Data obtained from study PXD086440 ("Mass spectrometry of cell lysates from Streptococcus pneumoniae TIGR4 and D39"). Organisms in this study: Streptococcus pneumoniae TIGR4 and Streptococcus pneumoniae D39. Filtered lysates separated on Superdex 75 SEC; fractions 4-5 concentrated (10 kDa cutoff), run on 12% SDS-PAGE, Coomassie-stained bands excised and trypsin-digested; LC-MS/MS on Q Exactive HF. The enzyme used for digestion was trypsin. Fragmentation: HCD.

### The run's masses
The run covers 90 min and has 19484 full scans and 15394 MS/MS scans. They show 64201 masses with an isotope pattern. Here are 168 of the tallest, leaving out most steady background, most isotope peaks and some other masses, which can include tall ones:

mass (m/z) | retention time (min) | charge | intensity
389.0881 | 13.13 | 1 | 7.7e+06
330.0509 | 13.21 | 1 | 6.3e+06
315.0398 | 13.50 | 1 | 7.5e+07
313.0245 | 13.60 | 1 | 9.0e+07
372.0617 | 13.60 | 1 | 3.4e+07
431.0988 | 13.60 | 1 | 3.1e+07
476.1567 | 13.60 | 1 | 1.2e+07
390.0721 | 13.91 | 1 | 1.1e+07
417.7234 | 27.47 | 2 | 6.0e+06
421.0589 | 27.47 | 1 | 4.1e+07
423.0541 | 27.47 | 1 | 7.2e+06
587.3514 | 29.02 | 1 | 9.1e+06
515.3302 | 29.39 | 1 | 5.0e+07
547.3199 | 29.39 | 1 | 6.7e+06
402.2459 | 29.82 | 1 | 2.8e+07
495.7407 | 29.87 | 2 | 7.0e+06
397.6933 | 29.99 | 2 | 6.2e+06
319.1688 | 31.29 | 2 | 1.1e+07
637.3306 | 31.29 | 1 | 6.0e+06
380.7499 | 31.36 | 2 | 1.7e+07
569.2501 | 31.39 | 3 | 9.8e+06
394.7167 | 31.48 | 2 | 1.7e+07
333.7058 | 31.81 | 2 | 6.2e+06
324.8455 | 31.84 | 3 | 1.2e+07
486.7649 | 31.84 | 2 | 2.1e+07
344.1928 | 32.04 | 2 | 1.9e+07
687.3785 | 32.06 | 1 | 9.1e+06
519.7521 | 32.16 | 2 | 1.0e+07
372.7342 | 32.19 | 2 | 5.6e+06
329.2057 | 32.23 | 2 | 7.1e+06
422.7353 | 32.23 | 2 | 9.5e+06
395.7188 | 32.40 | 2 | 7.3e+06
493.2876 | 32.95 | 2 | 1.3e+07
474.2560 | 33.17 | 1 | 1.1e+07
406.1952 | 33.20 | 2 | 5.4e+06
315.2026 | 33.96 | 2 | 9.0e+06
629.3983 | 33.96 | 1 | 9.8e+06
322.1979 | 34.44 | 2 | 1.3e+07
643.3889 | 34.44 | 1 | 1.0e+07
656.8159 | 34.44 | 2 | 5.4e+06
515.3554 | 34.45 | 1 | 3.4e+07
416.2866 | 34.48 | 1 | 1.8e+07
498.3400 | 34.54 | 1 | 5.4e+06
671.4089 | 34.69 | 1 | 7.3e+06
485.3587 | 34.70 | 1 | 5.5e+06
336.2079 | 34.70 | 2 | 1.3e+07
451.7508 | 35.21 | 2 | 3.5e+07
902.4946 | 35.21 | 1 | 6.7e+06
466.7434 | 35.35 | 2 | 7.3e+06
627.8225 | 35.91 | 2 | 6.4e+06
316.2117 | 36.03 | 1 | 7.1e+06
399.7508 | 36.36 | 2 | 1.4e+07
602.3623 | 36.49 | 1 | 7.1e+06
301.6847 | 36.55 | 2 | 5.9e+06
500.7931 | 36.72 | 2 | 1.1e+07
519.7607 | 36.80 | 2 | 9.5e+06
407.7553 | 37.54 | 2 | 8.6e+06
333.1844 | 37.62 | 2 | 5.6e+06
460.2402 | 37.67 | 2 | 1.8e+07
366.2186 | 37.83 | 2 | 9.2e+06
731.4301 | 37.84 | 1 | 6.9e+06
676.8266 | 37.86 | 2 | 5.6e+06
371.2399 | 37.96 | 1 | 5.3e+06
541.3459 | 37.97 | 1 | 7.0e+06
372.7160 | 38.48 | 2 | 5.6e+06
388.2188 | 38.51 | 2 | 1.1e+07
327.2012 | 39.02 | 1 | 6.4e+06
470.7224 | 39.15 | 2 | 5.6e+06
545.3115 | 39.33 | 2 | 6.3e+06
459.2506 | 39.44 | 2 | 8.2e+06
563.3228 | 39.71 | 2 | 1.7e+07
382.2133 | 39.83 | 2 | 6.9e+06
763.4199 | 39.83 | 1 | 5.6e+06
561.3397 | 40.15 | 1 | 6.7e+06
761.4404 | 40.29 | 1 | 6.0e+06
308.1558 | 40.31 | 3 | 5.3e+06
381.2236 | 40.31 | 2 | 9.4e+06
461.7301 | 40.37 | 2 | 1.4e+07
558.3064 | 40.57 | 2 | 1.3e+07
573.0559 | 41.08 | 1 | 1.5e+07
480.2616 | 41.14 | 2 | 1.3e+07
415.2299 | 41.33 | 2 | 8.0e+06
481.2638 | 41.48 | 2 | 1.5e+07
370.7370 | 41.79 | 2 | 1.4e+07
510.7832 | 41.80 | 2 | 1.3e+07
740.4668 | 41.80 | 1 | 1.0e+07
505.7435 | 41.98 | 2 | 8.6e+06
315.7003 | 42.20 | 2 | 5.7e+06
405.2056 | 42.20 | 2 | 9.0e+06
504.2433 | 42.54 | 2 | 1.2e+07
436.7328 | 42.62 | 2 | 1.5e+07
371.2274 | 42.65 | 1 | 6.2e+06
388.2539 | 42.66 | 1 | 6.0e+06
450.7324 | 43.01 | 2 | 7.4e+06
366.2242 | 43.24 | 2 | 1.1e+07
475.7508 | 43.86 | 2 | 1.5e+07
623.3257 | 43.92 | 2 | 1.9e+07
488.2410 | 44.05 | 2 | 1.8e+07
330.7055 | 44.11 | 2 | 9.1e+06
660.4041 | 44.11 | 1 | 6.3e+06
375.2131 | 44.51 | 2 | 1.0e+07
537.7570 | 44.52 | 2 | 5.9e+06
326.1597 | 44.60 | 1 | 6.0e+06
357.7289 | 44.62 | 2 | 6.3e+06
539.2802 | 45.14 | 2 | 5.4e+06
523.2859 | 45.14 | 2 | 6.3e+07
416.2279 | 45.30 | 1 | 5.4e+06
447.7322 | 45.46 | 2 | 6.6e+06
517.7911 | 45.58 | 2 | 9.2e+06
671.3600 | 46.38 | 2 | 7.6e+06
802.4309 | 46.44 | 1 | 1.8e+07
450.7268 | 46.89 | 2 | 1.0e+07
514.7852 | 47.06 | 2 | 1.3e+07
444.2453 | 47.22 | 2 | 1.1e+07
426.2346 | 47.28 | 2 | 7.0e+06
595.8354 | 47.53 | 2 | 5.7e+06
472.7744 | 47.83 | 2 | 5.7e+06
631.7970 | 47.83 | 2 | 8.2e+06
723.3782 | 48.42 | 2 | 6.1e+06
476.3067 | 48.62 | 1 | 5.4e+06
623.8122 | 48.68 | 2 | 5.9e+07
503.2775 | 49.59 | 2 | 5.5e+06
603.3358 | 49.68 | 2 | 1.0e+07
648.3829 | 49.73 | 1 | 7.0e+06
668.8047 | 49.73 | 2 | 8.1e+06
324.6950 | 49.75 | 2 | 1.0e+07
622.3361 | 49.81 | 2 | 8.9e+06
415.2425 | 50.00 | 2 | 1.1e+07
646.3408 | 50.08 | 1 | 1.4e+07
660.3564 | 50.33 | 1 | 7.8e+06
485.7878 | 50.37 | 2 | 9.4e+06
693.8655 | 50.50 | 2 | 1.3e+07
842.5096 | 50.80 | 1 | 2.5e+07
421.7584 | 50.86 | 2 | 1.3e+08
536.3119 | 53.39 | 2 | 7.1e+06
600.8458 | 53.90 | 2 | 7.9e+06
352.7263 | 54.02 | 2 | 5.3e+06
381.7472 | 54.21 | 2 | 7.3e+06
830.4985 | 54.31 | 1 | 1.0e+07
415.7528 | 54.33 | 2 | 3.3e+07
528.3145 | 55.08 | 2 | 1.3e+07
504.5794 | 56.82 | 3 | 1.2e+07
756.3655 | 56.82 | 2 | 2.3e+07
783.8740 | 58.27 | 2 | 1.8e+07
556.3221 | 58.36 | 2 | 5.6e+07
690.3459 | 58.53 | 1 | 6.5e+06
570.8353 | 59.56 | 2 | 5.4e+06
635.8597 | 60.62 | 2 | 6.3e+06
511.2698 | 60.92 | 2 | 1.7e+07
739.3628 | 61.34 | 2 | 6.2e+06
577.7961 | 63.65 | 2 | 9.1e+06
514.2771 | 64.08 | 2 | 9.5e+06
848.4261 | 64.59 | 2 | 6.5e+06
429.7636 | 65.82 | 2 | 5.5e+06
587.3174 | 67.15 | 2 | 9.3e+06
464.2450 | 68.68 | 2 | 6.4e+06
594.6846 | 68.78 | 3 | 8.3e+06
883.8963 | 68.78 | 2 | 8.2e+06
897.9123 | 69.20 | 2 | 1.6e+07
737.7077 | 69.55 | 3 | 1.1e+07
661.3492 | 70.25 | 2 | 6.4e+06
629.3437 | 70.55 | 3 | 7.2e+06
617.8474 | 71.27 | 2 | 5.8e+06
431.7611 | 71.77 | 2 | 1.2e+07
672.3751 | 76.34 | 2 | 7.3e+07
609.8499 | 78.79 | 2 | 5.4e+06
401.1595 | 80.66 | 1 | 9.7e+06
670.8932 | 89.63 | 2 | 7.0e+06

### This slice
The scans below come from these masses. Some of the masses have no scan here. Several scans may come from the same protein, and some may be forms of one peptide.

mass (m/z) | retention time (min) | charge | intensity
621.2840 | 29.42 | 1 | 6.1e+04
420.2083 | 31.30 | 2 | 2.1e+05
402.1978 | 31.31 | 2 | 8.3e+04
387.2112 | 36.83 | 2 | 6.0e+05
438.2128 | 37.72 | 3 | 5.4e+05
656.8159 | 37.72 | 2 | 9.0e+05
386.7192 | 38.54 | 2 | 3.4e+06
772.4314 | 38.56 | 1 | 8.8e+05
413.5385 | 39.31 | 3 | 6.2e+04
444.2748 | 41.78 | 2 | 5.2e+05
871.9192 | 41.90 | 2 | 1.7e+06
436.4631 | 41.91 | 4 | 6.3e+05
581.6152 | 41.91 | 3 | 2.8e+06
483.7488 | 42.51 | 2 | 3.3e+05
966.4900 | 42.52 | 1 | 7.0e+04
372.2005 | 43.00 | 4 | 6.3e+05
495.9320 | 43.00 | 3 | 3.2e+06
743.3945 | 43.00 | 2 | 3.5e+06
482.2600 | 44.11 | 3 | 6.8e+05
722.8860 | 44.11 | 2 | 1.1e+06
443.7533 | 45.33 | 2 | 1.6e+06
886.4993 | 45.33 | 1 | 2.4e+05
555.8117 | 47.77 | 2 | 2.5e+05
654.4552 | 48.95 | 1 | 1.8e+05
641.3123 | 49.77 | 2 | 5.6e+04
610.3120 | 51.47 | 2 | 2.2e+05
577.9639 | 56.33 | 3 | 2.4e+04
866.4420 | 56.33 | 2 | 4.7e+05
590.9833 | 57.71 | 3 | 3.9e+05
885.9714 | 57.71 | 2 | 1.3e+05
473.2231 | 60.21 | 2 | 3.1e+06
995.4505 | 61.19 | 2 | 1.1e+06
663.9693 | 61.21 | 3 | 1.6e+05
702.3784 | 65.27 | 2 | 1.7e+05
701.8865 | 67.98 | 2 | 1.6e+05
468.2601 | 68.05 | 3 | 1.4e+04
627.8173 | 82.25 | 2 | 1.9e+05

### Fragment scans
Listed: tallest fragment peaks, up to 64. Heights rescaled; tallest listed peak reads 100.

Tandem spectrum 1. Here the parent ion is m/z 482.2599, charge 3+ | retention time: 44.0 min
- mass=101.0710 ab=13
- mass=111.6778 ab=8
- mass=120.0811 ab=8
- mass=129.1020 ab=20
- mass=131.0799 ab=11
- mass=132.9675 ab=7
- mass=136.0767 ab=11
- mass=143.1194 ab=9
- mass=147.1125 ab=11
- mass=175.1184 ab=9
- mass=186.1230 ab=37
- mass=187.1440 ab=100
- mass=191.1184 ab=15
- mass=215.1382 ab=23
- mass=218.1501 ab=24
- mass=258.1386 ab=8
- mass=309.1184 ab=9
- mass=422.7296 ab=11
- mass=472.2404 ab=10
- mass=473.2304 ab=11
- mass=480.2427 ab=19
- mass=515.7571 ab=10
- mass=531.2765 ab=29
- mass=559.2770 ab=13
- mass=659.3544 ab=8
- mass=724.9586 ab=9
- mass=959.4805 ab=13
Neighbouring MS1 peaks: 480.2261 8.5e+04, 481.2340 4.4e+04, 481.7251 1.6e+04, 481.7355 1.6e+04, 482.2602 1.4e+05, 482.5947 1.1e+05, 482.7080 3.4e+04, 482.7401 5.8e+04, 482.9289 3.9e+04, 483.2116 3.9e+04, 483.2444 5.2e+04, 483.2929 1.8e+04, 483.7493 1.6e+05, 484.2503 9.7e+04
Peak identities:
imm. Q 101.0710
y1-H2O+ 129.1020
y1+ 147.1125
a2+ 187.1440
b2+ 215.1382
y2+ 218.1501
y8++ 422.7296
y9++ 480.2427
y10++ 515.7571
y5+ 531.2765
y11++ 559.2770
y9+ 959.4805
ID: TLLSAN[Deamidated]GQKPSEAK, almost certain

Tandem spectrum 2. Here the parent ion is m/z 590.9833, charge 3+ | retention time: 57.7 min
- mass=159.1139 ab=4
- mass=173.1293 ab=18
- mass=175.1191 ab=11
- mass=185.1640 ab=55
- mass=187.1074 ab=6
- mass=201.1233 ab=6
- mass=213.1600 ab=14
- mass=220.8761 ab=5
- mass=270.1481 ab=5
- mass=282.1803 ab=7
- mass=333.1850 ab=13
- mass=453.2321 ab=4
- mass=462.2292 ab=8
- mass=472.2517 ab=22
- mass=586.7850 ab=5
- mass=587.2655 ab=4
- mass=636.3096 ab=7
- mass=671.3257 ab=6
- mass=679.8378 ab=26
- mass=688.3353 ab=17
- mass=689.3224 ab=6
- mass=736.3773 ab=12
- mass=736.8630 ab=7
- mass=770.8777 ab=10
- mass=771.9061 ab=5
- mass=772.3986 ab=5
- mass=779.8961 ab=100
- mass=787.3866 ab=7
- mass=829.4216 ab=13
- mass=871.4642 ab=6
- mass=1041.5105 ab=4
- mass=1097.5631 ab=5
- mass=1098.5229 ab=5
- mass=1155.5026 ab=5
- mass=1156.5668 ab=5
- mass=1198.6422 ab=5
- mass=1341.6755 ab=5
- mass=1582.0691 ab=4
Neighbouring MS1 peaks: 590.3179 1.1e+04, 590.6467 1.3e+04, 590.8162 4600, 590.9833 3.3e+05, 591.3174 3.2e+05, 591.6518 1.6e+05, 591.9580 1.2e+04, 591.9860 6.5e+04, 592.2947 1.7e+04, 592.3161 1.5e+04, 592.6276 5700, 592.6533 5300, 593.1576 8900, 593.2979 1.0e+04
Peak identities:
internal VS-CO 159.1139
internal SI-CO 173.1293
y1+ 175.1191
a2+ 185.1640
internal VS 187.1074
internal SI 201.1233
b2+ 213.1600
b3-H2O+ 282.1803
y3+ 333.1850
y4+ 462.2292
y8++ 472.2517
y10++ 586.7850
y11++ 636.3096
y12-NH3++ 671.3257
y12++ 679.8378
y6+ 688.3353
y13++ 736.3773
y14-H2O++ 770.8777
y14++ 779.8961
y7+ 787.3866
y15++ 829.4216
y9-NH3+ 1041.5105
ID: IVSISVNDRVPEEASR, almost certain

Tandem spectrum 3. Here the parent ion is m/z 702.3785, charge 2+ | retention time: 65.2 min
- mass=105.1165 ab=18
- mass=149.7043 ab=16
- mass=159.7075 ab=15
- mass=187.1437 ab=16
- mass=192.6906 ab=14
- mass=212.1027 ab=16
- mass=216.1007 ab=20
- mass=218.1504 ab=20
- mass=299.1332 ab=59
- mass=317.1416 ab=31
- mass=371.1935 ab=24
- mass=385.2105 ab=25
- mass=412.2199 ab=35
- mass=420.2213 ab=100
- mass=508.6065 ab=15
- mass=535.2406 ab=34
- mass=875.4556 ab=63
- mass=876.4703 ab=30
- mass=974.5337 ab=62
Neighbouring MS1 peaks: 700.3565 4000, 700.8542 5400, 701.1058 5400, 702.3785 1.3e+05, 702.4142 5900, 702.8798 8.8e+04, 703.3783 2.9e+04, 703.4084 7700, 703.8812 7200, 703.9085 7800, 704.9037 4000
Peak identities:
b3+ 216.1007
b4-H2O+ 299.1332
b4+ 317.1416
b5-H2O+ 412.2199
y4+ 420.2213
y5+ 535.2406
y9+ 875.4556
y10+ 974.5337
ID: SGATIVGGLLN[Deamidated]GTSR, highly likely

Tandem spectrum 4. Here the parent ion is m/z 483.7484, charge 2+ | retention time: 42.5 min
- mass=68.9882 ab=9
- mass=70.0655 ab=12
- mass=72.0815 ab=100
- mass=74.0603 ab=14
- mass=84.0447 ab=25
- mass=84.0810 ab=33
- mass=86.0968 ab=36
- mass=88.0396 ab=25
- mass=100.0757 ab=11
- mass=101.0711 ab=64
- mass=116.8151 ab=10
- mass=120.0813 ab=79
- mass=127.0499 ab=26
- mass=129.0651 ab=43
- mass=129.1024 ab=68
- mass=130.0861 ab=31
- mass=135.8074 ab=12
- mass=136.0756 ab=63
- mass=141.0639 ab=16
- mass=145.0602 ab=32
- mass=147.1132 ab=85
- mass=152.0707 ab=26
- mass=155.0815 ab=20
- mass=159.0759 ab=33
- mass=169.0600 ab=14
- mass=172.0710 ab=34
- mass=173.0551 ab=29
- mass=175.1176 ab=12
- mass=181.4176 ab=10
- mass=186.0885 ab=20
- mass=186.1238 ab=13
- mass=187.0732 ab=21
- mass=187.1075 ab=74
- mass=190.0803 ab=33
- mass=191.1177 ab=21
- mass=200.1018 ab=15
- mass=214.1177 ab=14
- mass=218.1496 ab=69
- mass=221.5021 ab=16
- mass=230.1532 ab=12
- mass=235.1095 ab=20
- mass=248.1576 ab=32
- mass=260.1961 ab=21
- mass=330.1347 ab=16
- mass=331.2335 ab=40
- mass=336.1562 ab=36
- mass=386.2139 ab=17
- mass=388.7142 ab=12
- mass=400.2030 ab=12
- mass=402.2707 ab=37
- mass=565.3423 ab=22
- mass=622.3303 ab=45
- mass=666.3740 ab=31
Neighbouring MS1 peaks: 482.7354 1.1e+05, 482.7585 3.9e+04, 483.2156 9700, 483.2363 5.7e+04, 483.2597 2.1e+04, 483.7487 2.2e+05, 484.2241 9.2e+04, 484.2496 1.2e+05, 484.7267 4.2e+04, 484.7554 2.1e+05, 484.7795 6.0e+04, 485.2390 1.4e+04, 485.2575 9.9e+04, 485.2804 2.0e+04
Peak identities:
imm. T 74.0603
imm. Q-NH3 84.0447
imm. K-NH3 84.0810
imm. L/I 86.0968
a1+ 88.0396
imm. Q 101.0711
y1-H2O+ 129.1024
y1-NH3+ 130.0861
imm. Y 136.0756
a2+ 145.0602
y1+ 147.1132
b2+ 173.0551
y2+ 218.1496
y3+ 331.2335
internal TYA 336.1562
y7-H2O++ 388.7142
y4+ 402.2707
y6+ 666.3740
ID: DGQTYALAK, almost certain

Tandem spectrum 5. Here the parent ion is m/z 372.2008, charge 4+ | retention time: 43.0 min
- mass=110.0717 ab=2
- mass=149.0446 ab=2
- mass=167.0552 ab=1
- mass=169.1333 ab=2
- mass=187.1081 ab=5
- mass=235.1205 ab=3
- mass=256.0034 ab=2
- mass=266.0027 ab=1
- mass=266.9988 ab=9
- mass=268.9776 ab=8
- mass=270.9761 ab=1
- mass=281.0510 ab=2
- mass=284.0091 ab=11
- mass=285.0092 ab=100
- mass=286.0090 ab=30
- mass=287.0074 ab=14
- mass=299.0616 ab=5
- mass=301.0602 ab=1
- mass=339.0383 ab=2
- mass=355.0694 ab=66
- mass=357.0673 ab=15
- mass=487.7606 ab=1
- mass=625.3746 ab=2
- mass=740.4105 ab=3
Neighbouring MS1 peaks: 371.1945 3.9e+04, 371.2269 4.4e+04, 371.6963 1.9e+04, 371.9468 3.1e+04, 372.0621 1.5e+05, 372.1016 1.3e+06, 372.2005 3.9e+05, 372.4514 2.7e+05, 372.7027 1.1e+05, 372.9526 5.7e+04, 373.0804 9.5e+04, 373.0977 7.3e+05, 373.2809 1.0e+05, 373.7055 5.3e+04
Peak identities:
imm. H 110.0717
a2+ 187.1081
y9++ 487.7606
y6+ 625.3746
y7+ 740.4105
ID: DVTPVPHN[Deamidated]GARPPK, about even

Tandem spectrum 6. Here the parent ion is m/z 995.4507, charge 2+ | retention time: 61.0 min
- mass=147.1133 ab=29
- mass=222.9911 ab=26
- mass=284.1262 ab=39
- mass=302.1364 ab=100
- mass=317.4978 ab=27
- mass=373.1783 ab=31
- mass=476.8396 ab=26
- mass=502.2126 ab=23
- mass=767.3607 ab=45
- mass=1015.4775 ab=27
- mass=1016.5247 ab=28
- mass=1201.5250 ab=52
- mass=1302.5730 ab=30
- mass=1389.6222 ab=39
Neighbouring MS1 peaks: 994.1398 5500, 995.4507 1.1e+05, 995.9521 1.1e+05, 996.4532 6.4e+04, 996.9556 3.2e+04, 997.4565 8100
Peak identities:
y1+ 147.1133
b3-H2O+ 284.1262
b3+ 302.1364
y6+ 767.3607
y8+ 1015.4775
y12+ 1389.6222
ID: VSDVAESTGEFTSEQFEK, highly likely

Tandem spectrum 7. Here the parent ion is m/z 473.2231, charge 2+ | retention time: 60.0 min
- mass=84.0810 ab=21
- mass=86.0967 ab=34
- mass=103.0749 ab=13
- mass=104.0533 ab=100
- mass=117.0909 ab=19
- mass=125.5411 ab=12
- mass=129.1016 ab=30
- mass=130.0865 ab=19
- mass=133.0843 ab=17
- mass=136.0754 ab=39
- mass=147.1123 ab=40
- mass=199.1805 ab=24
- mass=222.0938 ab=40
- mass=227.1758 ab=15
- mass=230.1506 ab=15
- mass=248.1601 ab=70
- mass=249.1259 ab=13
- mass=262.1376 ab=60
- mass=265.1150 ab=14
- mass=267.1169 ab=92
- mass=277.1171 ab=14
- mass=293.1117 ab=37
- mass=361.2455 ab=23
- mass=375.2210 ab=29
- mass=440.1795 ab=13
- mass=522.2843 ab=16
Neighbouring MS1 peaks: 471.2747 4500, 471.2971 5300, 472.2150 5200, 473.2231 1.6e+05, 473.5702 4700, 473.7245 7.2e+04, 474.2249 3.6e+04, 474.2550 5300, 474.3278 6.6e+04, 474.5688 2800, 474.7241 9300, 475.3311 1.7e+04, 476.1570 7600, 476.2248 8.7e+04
Peak identities: none made
ID: unknown

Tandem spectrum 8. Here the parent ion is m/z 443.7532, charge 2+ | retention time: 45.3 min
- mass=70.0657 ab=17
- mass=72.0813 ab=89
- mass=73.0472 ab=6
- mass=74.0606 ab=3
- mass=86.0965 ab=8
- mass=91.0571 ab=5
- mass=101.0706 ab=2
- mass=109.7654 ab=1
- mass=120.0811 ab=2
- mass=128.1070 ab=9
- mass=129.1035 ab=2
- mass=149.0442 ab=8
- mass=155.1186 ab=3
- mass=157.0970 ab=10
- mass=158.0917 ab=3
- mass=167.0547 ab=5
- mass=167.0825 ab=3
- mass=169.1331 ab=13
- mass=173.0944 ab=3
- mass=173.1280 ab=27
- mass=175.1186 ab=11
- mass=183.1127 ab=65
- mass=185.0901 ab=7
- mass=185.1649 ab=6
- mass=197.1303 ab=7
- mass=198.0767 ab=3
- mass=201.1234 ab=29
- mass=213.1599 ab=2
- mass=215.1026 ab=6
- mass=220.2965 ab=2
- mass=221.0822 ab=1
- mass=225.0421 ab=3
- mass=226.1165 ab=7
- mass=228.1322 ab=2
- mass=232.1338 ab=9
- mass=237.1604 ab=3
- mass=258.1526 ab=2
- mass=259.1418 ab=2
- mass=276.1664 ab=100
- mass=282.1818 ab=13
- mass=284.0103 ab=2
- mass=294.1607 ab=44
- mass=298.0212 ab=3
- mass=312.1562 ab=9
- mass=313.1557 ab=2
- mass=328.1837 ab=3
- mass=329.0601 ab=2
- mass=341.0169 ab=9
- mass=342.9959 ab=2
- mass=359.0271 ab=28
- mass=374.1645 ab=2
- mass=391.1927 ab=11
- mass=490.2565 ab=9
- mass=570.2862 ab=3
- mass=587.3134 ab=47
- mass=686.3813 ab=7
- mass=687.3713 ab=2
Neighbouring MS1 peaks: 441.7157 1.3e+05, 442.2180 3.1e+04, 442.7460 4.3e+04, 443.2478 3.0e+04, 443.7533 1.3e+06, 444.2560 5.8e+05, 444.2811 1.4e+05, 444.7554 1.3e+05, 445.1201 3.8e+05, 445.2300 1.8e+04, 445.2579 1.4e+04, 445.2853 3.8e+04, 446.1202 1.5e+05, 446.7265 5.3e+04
Peak identities:
imm. P 70.0657
imm. V 72.0813
imm. T 74.0606
y1-NH3+ 158.0917
a2+ 173.1280
y1+ 175.1186
b2-H2O+ 183.1127
b2+ 201.1234
internal VD 215.1026
y2-H2O+ 258.1526
y2-NH3+ 259.1418
y2+ 276.1664
b3-H2O+ 282.1818
y5++ 294.1607
internal PVD 312.1562
y3-NH3+ 374.1645
y3+ 391.1927
y4+ 490.2565
y5-NH3+ 570.2862
y5+ 587.3134
y6+ 686.3813
ID: VTVPVDTR, almost certain

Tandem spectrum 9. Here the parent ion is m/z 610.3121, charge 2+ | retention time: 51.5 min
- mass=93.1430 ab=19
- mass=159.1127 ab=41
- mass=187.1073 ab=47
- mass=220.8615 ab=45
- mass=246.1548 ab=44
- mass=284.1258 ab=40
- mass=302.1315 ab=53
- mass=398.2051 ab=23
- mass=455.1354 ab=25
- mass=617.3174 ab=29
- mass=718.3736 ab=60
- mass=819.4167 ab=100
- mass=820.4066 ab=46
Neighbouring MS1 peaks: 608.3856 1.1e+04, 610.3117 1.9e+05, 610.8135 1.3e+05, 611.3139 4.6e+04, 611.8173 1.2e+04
Peak identities:
a2+ 159.1127
b2+ 187.1073
y2+ 246.1548
b3-H2O+ 284.1258
b3+ 302.1315
y5+ 617.3174
y6+ 718.3736
y7+ 819.4167
ID: VSDVTTLEEAR, almost certain

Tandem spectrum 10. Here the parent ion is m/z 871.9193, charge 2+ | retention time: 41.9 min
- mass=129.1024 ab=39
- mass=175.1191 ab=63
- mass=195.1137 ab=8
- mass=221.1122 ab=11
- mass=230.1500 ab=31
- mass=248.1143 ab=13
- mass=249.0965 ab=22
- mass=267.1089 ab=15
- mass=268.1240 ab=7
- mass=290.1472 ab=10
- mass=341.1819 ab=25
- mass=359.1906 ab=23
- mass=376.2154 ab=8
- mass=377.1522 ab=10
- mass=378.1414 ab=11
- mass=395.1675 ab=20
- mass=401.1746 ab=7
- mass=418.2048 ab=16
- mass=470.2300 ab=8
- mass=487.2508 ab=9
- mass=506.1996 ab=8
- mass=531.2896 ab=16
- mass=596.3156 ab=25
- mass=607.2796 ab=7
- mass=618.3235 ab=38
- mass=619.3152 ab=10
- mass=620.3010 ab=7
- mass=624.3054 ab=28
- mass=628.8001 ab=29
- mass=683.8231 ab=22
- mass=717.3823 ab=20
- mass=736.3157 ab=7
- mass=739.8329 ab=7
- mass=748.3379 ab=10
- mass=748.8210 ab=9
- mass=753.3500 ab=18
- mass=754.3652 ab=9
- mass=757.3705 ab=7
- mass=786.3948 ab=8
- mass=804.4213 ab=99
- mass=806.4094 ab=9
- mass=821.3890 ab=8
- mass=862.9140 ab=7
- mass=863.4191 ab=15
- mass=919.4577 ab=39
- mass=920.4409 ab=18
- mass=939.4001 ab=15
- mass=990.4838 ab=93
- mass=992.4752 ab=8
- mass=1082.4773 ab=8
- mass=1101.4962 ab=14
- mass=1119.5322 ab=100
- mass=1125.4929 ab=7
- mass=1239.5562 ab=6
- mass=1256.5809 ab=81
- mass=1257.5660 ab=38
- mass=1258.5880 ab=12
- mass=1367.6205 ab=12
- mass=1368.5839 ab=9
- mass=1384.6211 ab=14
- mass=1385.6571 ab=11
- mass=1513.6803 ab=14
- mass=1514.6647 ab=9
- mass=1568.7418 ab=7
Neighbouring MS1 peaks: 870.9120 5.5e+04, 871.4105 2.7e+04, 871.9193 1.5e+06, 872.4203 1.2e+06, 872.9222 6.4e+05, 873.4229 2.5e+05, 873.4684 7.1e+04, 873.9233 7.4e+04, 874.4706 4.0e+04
Peak identities:
y1+ 175.1191
b2+ 230.1500
internal HE-H2O 249.0965
internal HE 267.1089
y2+ 290.1472
b3-H2O+ 341.1819
b3+ 359.1906
internal EQH 395.1675
y3-NH3+ 401.1746
y3+ 418.2048
b4-NH3+ 470.2300
b4+ 487.2508
y4+ 531.2896
a5+ 596.3156
b5-NH3+ 607.2796
y5+ 618.3235
b5+ 624.3054
y11++ 628.8001
y12-H2O++ 683.8231
y6+ 717.3823
b6-NH3+ 736.3157
y13-H2O++ 748.3379
y13-NH3++ 748.8210
b6+ 753.3500
y7-H2O+ 786.3948
y7+ 804.4213
y14++ 821.3890
prec-H2O++ 862.9140
prec-NH3++ 863.4191
y8+ 919.4577
b8+ 939.4001
y9+ 990.4838
y10-H2O+ 1101.4962
y10+ 1119.5322
y11-NH3+ 1239.5562
y11+ 1256.5809
y12-NH3+ 1367.6205
y12+ 1384.6211
y13+ 1513.6803
b14+ 1568.7418
ID: TKEQHEADSVSLQDR, almost certain

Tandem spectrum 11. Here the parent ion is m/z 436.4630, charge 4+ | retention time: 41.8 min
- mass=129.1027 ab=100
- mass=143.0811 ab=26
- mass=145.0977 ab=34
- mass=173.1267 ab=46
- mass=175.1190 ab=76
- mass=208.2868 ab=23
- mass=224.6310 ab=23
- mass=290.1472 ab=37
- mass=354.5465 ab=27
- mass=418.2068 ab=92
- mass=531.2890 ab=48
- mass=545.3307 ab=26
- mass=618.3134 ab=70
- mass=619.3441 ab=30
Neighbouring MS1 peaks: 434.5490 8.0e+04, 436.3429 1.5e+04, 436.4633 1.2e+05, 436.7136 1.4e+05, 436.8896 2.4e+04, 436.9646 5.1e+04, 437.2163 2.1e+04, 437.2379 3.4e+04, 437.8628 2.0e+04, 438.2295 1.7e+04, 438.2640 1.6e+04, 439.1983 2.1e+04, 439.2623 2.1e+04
The same neutral mass as scan 10, at another charge and at about the same time. Shared peaks include that scan's y1+, y2+, y3+, y4+ and y5+.
Peak identities:
y1+ 175.1190
y2+ 290.1472
y3+ 418.2068
y4+ 531.2890
y5+ 618.3134
ID: TKEQHEADSVSLQDR, highly likely

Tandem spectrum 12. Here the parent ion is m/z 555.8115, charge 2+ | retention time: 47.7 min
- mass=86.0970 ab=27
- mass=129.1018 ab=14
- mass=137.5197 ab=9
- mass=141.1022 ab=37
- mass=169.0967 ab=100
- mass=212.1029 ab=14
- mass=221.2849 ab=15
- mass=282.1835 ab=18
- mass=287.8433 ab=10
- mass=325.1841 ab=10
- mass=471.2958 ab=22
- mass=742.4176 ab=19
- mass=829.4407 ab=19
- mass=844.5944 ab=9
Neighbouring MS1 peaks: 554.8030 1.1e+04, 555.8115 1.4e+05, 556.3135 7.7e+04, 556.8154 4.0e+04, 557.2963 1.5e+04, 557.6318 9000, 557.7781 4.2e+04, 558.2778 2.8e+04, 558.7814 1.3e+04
Peak identities:
imm. L/I 86.0970
y1-H2O+ 129.1018
a2+ 141.1022
b2+ 169.0967
internal PN 212.1029
b3+ 282.1835
y4+ 471.2958
y7+ 742.4176
y8+ 829.4407
ID: PAISPSSPNIK, about even; or PAISPSSPNLK, about even
The I/L forms fit the peaks equally well.

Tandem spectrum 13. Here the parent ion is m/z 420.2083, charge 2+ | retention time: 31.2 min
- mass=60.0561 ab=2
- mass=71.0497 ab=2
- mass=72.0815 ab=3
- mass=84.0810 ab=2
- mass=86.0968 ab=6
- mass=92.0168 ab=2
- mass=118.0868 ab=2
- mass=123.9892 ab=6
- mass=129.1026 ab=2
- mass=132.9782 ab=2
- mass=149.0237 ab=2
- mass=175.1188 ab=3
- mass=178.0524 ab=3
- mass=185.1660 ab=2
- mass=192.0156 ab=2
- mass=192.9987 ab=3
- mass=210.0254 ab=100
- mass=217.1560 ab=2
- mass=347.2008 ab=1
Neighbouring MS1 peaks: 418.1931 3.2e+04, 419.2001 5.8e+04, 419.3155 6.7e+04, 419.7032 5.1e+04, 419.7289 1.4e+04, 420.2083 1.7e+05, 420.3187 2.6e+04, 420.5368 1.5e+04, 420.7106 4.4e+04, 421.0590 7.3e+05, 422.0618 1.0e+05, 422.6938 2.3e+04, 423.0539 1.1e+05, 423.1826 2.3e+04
Peak identities: none made
ID: no reliable match

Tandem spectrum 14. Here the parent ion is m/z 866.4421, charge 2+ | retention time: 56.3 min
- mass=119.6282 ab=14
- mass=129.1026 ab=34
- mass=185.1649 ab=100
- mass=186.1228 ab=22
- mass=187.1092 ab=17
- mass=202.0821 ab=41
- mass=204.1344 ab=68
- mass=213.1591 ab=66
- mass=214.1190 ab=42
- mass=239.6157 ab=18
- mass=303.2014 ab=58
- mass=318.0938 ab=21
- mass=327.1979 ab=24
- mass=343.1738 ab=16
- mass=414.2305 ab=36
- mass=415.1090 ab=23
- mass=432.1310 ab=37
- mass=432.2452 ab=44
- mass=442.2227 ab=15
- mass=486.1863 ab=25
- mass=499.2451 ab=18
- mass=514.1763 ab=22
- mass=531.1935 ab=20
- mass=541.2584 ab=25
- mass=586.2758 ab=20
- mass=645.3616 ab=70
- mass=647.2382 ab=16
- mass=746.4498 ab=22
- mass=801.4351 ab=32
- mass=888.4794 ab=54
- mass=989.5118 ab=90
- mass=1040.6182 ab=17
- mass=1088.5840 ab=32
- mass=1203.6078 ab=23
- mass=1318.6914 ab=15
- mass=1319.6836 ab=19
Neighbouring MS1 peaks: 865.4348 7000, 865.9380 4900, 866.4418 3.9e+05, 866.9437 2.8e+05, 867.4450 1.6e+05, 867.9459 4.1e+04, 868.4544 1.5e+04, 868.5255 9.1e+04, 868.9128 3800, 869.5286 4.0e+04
Peak identities:
y1-H2O+ 129.1026
a2+ 185.1649
y2-H2O+ 186.1228
y2-NH3+ 187.1092
internal NS 202.0821
y2+ 204.1344
b2+ 213.1591
internal VN 214.1190
y3+ 303.2014
internal SDD 318.0938
b3+ 327.1979
b4+ 414.2305
internal NSDD 432.1310
y4+ 432.2452
y6+ 645.3616
y8+ 801.4351
y9+ 888.4794
y10+ 989.5118
y11+ 1088.5840
y12+ 1203.6078
ID: IVNSDDVTSGVNVEVGK, almost certain

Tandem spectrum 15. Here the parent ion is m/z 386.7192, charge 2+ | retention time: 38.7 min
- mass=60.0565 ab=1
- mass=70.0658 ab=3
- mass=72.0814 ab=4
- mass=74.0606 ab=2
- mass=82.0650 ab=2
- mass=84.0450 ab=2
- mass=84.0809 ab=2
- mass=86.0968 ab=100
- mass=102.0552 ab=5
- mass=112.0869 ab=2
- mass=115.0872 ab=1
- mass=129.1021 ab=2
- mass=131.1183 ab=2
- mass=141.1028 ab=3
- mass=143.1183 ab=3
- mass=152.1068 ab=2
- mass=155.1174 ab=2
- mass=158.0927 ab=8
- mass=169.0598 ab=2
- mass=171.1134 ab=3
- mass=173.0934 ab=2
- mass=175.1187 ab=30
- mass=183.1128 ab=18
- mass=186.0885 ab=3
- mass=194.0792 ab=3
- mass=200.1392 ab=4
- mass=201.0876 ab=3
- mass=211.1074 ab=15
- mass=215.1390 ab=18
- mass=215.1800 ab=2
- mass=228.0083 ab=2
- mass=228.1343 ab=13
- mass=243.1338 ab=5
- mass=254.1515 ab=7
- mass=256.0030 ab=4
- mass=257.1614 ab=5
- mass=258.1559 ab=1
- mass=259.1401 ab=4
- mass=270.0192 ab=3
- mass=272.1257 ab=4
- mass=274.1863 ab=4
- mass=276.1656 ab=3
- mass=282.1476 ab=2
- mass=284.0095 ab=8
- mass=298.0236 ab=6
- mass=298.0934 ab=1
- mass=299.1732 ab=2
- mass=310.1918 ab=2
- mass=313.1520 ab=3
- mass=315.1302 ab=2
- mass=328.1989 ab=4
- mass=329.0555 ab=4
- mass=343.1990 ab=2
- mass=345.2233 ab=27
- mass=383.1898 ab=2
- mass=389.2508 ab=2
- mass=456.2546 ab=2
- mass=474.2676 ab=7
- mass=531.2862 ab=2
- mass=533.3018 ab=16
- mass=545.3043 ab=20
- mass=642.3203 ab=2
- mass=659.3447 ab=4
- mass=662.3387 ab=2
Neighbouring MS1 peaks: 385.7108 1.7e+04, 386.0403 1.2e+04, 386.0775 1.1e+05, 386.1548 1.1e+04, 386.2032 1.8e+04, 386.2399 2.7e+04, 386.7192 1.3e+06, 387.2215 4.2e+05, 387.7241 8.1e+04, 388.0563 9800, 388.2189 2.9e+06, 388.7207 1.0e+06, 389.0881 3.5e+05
Peak identities:
imm. V 72.0814
imm. E-H2O 84.0450
imm. L/I 86.0968
imm. E 102.0552
imm. R-NH3 112.0869
internal AV-CO 143.1183
y1-NH3+ 158.0927
internal AV 171.1134
internal AE-CO 173.0934
y1+ 175.1187
internal NA 186.0885
a2+ 200.1392
internal AE 201.0876
b2-NH3+ 211.1074
b2+ 228.1343
y2-NH3+ 257.1614
internal AEA 272.1257
y2+ 274.1863
b3-NH3+ 282.1476
b3+ 299.1732
internal NAE 315.1302
y3-NH3+ 328.1989
y3+ 345.2233
y4-H2O+ 456.2546
y4+ 474.2676
y5+ 545.3043
y6-NH3+ 642.3203
y6+ 659.3447
ID: LNAEAVR, almost certain

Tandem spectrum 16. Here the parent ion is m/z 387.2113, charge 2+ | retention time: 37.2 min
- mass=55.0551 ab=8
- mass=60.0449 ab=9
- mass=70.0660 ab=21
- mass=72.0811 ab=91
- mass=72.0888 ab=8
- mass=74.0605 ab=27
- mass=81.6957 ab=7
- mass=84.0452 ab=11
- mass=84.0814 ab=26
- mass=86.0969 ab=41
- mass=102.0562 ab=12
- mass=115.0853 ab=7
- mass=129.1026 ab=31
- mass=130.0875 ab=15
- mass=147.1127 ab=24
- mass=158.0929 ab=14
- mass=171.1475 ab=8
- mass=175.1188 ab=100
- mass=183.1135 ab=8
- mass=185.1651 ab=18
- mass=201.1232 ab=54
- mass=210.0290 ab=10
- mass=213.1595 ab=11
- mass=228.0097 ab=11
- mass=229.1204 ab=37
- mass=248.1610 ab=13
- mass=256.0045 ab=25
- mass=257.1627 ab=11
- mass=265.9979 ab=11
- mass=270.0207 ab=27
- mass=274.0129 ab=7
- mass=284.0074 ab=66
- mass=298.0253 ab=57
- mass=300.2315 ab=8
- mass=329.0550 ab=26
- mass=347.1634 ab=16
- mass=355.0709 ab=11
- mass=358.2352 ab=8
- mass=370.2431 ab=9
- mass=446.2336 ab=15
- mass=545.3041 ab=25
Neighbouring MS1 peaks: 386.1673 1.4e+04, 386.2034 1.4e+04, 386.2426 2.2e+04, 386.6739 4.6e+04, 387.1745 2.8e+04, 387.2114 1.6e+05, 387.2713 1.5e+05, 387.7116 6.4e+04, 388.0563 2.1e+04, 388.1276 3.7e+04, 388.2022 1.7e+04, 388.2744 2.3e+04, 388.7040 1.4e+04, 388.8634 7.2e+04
Peak identities:
imm. V 72.0811
imm. E-H2O 84.0452
imm. E 102.0562
y1-NH3+ 158.0929
y1+ 175.1188
a2+ 201.1232
b2+ 229.1204
y3+ 347.1634
y4+ 446.2336
y5+ 545.3041
ID: VEVVGDR, about even

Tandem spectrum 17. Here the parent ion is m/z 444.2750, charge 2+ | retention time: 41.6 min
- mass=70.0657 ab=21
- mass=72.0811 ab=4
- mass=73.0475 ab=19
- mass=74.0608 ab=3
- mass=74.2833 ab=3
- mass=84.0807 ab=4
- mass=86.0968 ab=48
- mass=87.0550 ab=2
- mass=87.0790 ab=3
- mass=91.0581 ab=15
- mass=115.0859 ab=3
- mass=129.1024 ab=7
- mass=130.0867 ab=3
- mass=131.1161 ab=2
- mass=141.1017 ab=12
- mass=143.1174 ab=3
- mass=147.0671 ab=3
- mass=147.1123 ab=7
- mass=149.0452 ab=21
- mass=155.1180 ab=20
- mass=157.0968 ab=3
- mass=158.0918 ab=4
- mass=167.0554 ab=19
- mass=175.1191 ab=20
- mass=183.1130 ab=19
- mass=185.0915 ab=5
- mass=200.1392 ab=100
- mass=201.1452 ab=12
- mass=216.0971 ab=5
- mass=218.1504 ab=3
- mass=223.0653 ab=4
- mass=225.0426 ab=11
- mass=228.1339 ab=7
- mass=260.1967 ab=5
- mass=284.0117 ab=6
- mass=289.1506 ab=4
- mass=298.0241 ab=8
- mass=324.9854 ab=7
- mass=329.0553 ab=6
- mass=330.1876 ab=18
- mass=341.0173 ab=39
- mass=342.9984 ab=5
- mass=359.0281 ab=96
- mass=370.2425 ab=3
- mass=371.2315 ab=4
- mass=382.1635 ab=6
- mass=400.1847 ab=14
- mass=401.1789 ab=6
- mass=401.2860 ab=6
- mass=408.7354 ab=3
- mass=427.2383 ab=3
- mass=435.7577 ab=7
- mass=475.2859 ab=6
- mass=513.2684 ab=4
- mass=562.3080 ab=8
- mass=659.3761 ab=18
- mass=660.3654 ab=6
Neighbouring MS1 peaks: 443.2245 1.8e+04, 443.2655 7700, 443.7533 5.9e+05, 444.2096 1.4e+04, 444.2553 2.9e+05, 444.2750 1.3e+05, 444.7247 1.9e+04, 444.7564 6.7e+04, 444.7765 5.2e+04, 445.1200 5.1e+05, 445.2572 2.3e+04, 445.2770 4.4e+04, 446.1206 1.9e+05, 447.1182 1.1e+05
Peak identities:
imm. T 74.0608
imm. K-NH3 84.0807
imm. L/I 86.0968
imm. N 87.0550
y1-H2O+ 129.1024
y1-NH3+ 130.0867
y1+ 147.1123
b2-NH3+ 183.1130
b2+ 200.1392
y2+ 260.1967
prec-NH3++ 435.7577
y4+ 475.2859
ID: KARGNTLK, less likely

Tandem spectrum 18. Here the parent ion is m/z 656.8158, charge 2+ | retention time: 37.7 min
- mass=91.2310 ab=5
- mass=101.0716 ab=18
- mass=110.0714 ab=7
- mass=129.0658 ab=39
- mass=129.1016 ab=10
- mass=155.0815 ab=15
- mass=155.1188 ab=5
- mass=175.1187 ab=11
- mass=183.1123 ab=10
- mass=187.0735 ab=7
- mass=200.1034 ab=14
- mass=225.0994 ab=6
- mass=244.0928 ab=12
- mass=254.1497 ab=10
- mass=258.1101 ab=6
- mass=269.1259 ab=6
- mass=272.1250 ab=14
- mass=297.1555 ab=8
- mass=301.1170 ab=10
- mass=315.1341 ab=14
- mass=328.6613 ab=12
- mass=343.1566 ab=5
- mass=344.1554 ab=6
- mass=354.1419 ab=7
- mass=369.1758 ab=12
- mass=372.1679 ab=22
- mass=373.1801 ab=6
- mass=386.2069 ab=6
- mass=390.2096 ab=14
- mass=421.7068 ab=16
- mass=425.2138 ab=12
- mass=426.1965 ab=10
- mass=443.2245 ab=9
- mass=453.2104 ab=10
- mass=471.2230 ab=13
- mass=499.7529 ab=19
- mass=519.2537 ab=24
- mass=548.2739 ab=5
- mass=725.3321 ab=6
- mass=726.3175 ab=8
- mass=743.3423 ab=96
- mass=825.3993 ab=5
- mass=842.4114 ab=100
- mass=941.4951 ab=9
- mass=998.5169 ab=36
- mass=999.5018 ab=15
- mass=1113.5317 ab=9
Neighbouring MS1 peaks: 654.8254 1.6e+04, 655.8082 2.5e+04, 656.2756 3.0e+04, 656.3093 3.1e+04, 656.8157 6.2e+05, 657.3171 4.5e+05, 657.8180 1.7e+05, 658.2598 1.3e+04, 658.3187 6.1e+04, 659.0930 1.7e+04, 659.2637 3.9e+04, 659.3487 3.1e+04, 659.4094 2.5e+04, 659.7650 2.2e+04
Peak identities:
a2+ 101.0716
imm. H 110.0714
b2+ 129.0658
y1+ 175.1187
b3+ 200.1034
internal SH 225.0994
internal EN 244.0928
internal AAN[Deamidated] 258.1101
internal N[Deamidated]GV 272.1250
b4+ 315.1341
b5-H2O+ 354.1419
y6++ 372.1679
y3-NH3+ 373.1801
y3+ 390.2096
y7++ 421.7068
a6+ 443.2245
b6-H2O+ 453.2104
b6+ 471.2230
y9++ 499.7529
y4+ 519.2537
y6-H2O+ 725.3321
y6-NH3+ 726.3175
y6+ 743.3423
y7-NH3+ 825.3993
y7+ 842.4114
y8+ 941.4951
y9+ 998.5169
y10+ 1113.5317
ID: GAAN[Deamidated]GVVSHENTR, almost certain

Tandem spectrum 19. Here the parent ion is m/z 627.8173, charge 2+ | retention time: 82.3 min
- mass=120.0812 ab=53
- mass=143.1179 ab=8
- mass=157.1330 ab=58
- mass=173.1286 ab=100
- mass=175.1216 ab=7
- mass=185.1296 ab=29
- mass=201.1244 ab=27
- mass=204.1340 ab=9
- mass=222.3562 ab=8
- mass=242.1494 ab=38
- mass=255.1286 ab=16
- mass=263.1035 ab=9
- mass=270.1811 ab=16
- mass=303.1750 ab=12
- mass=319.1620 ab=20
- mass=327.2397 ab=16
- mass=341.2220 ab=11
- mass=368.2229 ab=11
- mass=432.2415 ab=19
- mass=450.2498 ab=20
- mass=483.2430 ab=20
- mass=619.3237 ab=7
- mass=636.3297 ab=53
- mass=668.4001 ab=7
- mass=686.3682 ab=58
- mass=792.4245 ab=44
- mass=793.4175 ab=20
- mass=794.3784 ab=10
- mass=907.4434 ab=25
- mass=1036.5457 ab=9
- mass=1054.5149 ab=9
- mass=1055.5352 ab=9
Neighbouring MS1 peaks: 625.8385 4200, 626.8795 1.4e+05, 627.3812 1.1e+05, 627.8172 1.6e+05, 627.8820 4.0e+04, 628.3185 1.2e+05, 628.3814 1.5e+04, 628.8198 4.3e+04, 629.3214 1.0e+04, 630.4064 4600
Peak identities:
imm. F 120.0812
a2+ 173.1286
y1+ 175.1216
b2+ 201.1244
internal FD 263.1035
y3+ 303.1750
y4-H2O+ 432.2415
y4+ 450.2498
b6+ 619.3237
y5+ 636.3297
y7+ 792.4245
y8+ 907.4434
y9+ 1054.5149
ID: SLFDGVWFGAR, almost certain

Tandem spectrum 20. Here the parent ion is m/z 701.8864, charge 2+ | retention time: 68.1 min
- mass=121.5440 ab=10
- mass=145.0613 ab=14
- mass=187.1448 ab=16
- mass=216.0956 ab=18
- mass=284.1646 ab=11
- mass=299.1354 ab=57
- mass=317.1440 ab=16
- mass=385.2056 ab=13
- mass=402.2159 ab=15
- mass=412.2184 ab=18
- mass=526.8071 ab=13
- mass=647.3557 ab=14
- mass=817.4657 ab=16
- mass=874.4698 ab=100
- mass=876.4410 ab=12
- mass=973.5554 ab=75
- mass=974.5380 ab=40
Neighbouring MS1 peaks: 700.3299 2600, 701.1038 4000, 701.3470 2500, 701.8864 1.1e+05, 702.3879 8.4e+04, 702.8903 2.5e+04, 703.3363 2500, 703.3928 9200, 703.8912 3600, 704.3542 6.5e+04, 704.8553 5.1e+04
Against scan 3, the neutral mass is about 0.98 Da lighter. The peaks in common include that scan's b3+ and b4+. Shifted by that mass: scan 3's y9+ to 874.4698, y10+ to 973.5554.
Peak identities:
b2+ 145.0613
b3+ 216.0956
b4-H2O+ 299.1354
b4+ 317.1440
y4-H2O+ 402.2159
b5-H2O+ 412.2184
y6+ 647.3557
y8+ 817.4657
y9+ 874.4698
y10+ 973.5554
ID: SGATIVGGLLNGTSR, almost certain

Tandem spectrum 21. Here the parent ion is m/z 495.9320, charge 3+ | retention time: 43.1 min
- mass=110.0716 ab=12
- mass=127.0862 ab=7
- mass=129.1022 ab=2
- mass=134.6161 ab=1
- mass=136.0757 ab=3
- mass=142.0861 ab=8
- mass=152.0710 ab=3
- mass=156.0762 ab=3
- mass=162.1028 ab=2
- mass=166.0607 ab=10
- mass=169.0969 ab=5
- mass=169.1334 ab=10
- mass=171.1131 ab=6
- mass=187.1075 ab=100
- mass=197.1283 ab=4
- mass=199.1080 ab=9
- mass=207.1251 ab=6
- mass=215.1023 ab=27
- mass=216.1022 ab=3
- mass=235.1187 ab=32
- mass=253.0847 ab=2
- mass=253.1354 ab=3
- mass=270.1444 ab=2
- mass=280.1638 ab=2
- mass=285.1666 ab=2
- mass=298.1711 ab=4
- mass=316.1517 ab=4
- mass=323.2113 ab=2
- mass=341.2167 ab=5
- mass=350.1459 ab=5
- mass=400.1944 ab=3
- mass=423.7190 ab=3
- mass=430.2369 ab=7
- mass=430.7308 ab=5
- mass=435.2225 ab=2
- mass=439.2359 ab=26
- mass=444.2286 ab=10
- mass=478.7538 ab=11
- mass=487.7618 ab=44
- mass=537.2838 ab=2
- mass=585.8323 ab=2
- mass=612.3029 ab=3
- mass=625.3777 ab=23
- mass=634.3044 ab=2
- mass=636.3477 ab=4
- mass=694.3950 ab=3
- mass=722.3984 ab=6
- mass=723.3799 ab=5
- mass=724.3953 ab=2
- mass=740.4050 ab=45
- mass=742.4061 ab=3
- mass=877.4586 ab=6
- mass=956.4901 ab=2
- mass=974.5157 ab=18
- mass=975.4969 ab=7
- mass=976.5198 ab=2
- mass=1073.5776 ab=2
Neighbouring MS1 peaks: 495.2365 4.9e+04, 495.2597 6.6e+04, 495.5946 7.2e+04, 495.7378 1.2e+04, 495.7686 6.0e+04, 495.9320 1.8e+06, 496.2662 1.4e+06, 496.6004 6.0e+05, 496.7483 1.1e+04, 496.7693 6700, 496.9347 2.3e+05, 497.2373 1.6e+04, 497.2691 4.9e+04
Peak identities:
imm. H 110.0716
y1-H2O+ 129.1022
internal PV-CO 169.1334
y3++ 171.1131
a2+ 187.1075
internal PV 197.1283
internal TP 199.1080
internal PH-CO 207.1251
b2+ 215.1023
internal PH 235.1187
internal GAR 285.1666
b3+ 316.1517
y3+ 341.2167
internal PHN[Deamidated] 350.1459
internal N[Deamidated]GAR 400.1944
y8++ 439.2359
y9++ 487.7618
y6+ 625.3777
internal PHN[Deamidated]GAR 634.3044
y12++ 636.3477
y7-NH3+ 723.3799
y7+ 740.4050
y8+ 877.4586
y9+ 974.5157
y10+ 1073.5776
ID: DVTPVPHN[Deamidated]GARPPK, almost certain

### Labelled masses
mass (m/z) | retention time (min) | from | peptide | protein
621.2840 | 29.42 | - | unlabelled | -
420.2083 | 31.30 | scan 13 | unlabelled | -
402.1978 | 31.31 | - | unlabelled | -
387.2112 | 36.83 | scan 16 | VEVVGDR (uncertain) | Phosphoglycerate mutase family protein (A0A0H2ZPG4), if the peptide is right
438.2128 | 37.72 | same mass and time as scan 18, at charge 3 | GAAN[Deamidated]GVVSHENTR | Stress response regulator gls24 homolog (A0A0H2ZNN3)
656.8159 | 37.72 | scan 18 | GAAN[Deamidated]GVVSHENTR | Stress response regulator gls24 homolog (A0A0H2ZNN3)
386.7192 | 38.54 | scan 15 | LNAEAVR | SPD_1662
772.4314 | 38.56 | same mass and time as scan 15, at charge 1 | LNAEAVR | SPD_1662
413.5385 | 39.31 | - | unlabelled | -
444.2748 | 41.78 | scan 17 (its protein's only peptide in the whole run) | KARGNTLK (only a guess) | aroB, if the peptide is right (rests on one peptide)
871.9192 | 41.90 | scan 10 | TKEQHEADSVSLQDR | Stress response regulator gls24 homolog (A0A0H2ZNN3)
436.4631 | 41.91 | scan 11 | TKEQHEADSVSLQDR | Stress response regulator gls24 homolog (A0A0H2ZNN3)
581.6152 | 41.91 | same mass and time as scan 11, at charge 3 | TKEQHEADSVSLQDR | Stress response regulator gls24 homolog (A0A0H2ZNN3)
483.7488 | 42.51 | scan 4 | DGQTYALAK | S1 motif domain-containing protein (A0A0H2ZLJ5)
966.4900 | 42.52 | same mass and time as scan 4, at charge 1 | DGQTYALAK | S1 motif domain-containing protein (A0A0H2ZLJ5)
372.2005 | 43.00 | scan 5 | DVTPVPHN[Deamidated]GARPPK (uncertain) | rpsK, if the peptide is right
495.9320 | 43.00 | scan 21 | DVTPVPHN[Deamidated]GARPPK | rpsK
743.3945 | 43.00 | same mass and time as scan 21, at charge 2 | DVTPVPHN[Deamidated]GARPPK | rpsK
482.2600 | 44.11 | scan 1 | TLLSAN[Deamidated]GQKPSEAK | SPD_1662
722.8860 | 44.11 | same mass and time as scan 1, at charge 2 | TLLSAN[Deamidated]GQKPSEAK | SPD_1662
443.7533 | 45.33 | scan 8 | VTVPVDTR | cpsC
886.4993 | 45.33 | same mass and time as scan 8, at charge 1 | VTVPVDTR | cpsC
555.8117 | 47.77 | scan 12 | PAISPSSPNIK (I or L uncertain) | cpsC
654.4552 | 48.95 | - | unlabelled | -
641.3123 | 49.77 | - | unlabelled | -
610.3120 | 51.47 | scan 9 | VSDVTTLEEAR | cpsC
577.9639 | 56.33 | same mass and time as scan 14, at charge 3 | IVNSDDVTSGVNVEVGK | Stress response regulator gls24 homolog (A0A0H2ZNN3)
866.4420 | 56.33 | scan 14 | IVNSDDVTSGVNVEVGK | Stress response regulator gls24 homolog (A0A0H2ZNN3)
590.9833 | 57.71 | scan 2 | IVSISVNDRVPEEASR | cpsC
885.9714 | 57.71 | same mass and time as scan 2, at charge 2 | IVSISVNDRVPEEASR | cpsC
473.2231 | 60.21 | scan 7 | unlabelled | -
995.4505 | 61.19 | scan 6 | VSDVAESTGEFTSEQFEK | Stress response regulator gls24 homolog (A0A0H2ZNN3)
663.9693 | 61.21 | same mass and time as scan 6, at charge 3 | VSDVAESTGEFTSEQFEK | Stress response regulator gls24 homolog (A0A0H2ZNN3)
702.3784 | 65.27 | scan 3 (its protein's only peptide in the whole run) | SGATIVGGLLN[Deamidated]GTSR | uppP (rests on one peptide)
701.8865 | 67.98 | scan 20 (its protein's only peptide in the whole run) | SGATIVGGLLNGTSR | uppP (rests on one peptide)
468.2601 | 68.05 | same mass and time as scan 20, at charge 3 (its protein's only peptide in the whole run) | SGATIVGGLLNGTSR | uppP (rests on one peptide)
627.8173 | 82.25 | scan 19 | SLFDGVWFGAR | amiD

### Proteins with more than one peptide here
- Scans 1 and 15: 2 peptides of UPF0154 protein SPD_1662 (SPD_1662, Q04IS6). These scans cover residues 39-59 of its 82 residues.
- Scans 2, 8, 9 and 12: 4 peptides of Capsular polysaccharide biosynthesis protein CpsC (cpsC, Q97SJ6). These scans cover residues 114-137 and 156-177 of its 230 residues.
- Scans 6, 10, 11, 14 and 18: 4 peptides of Stress response regulator gls24 homolog (SPD_1590, A0A0H2ZNN3). These scans cover residues 63-79, 131-163 and 188-200 of its 202 residues.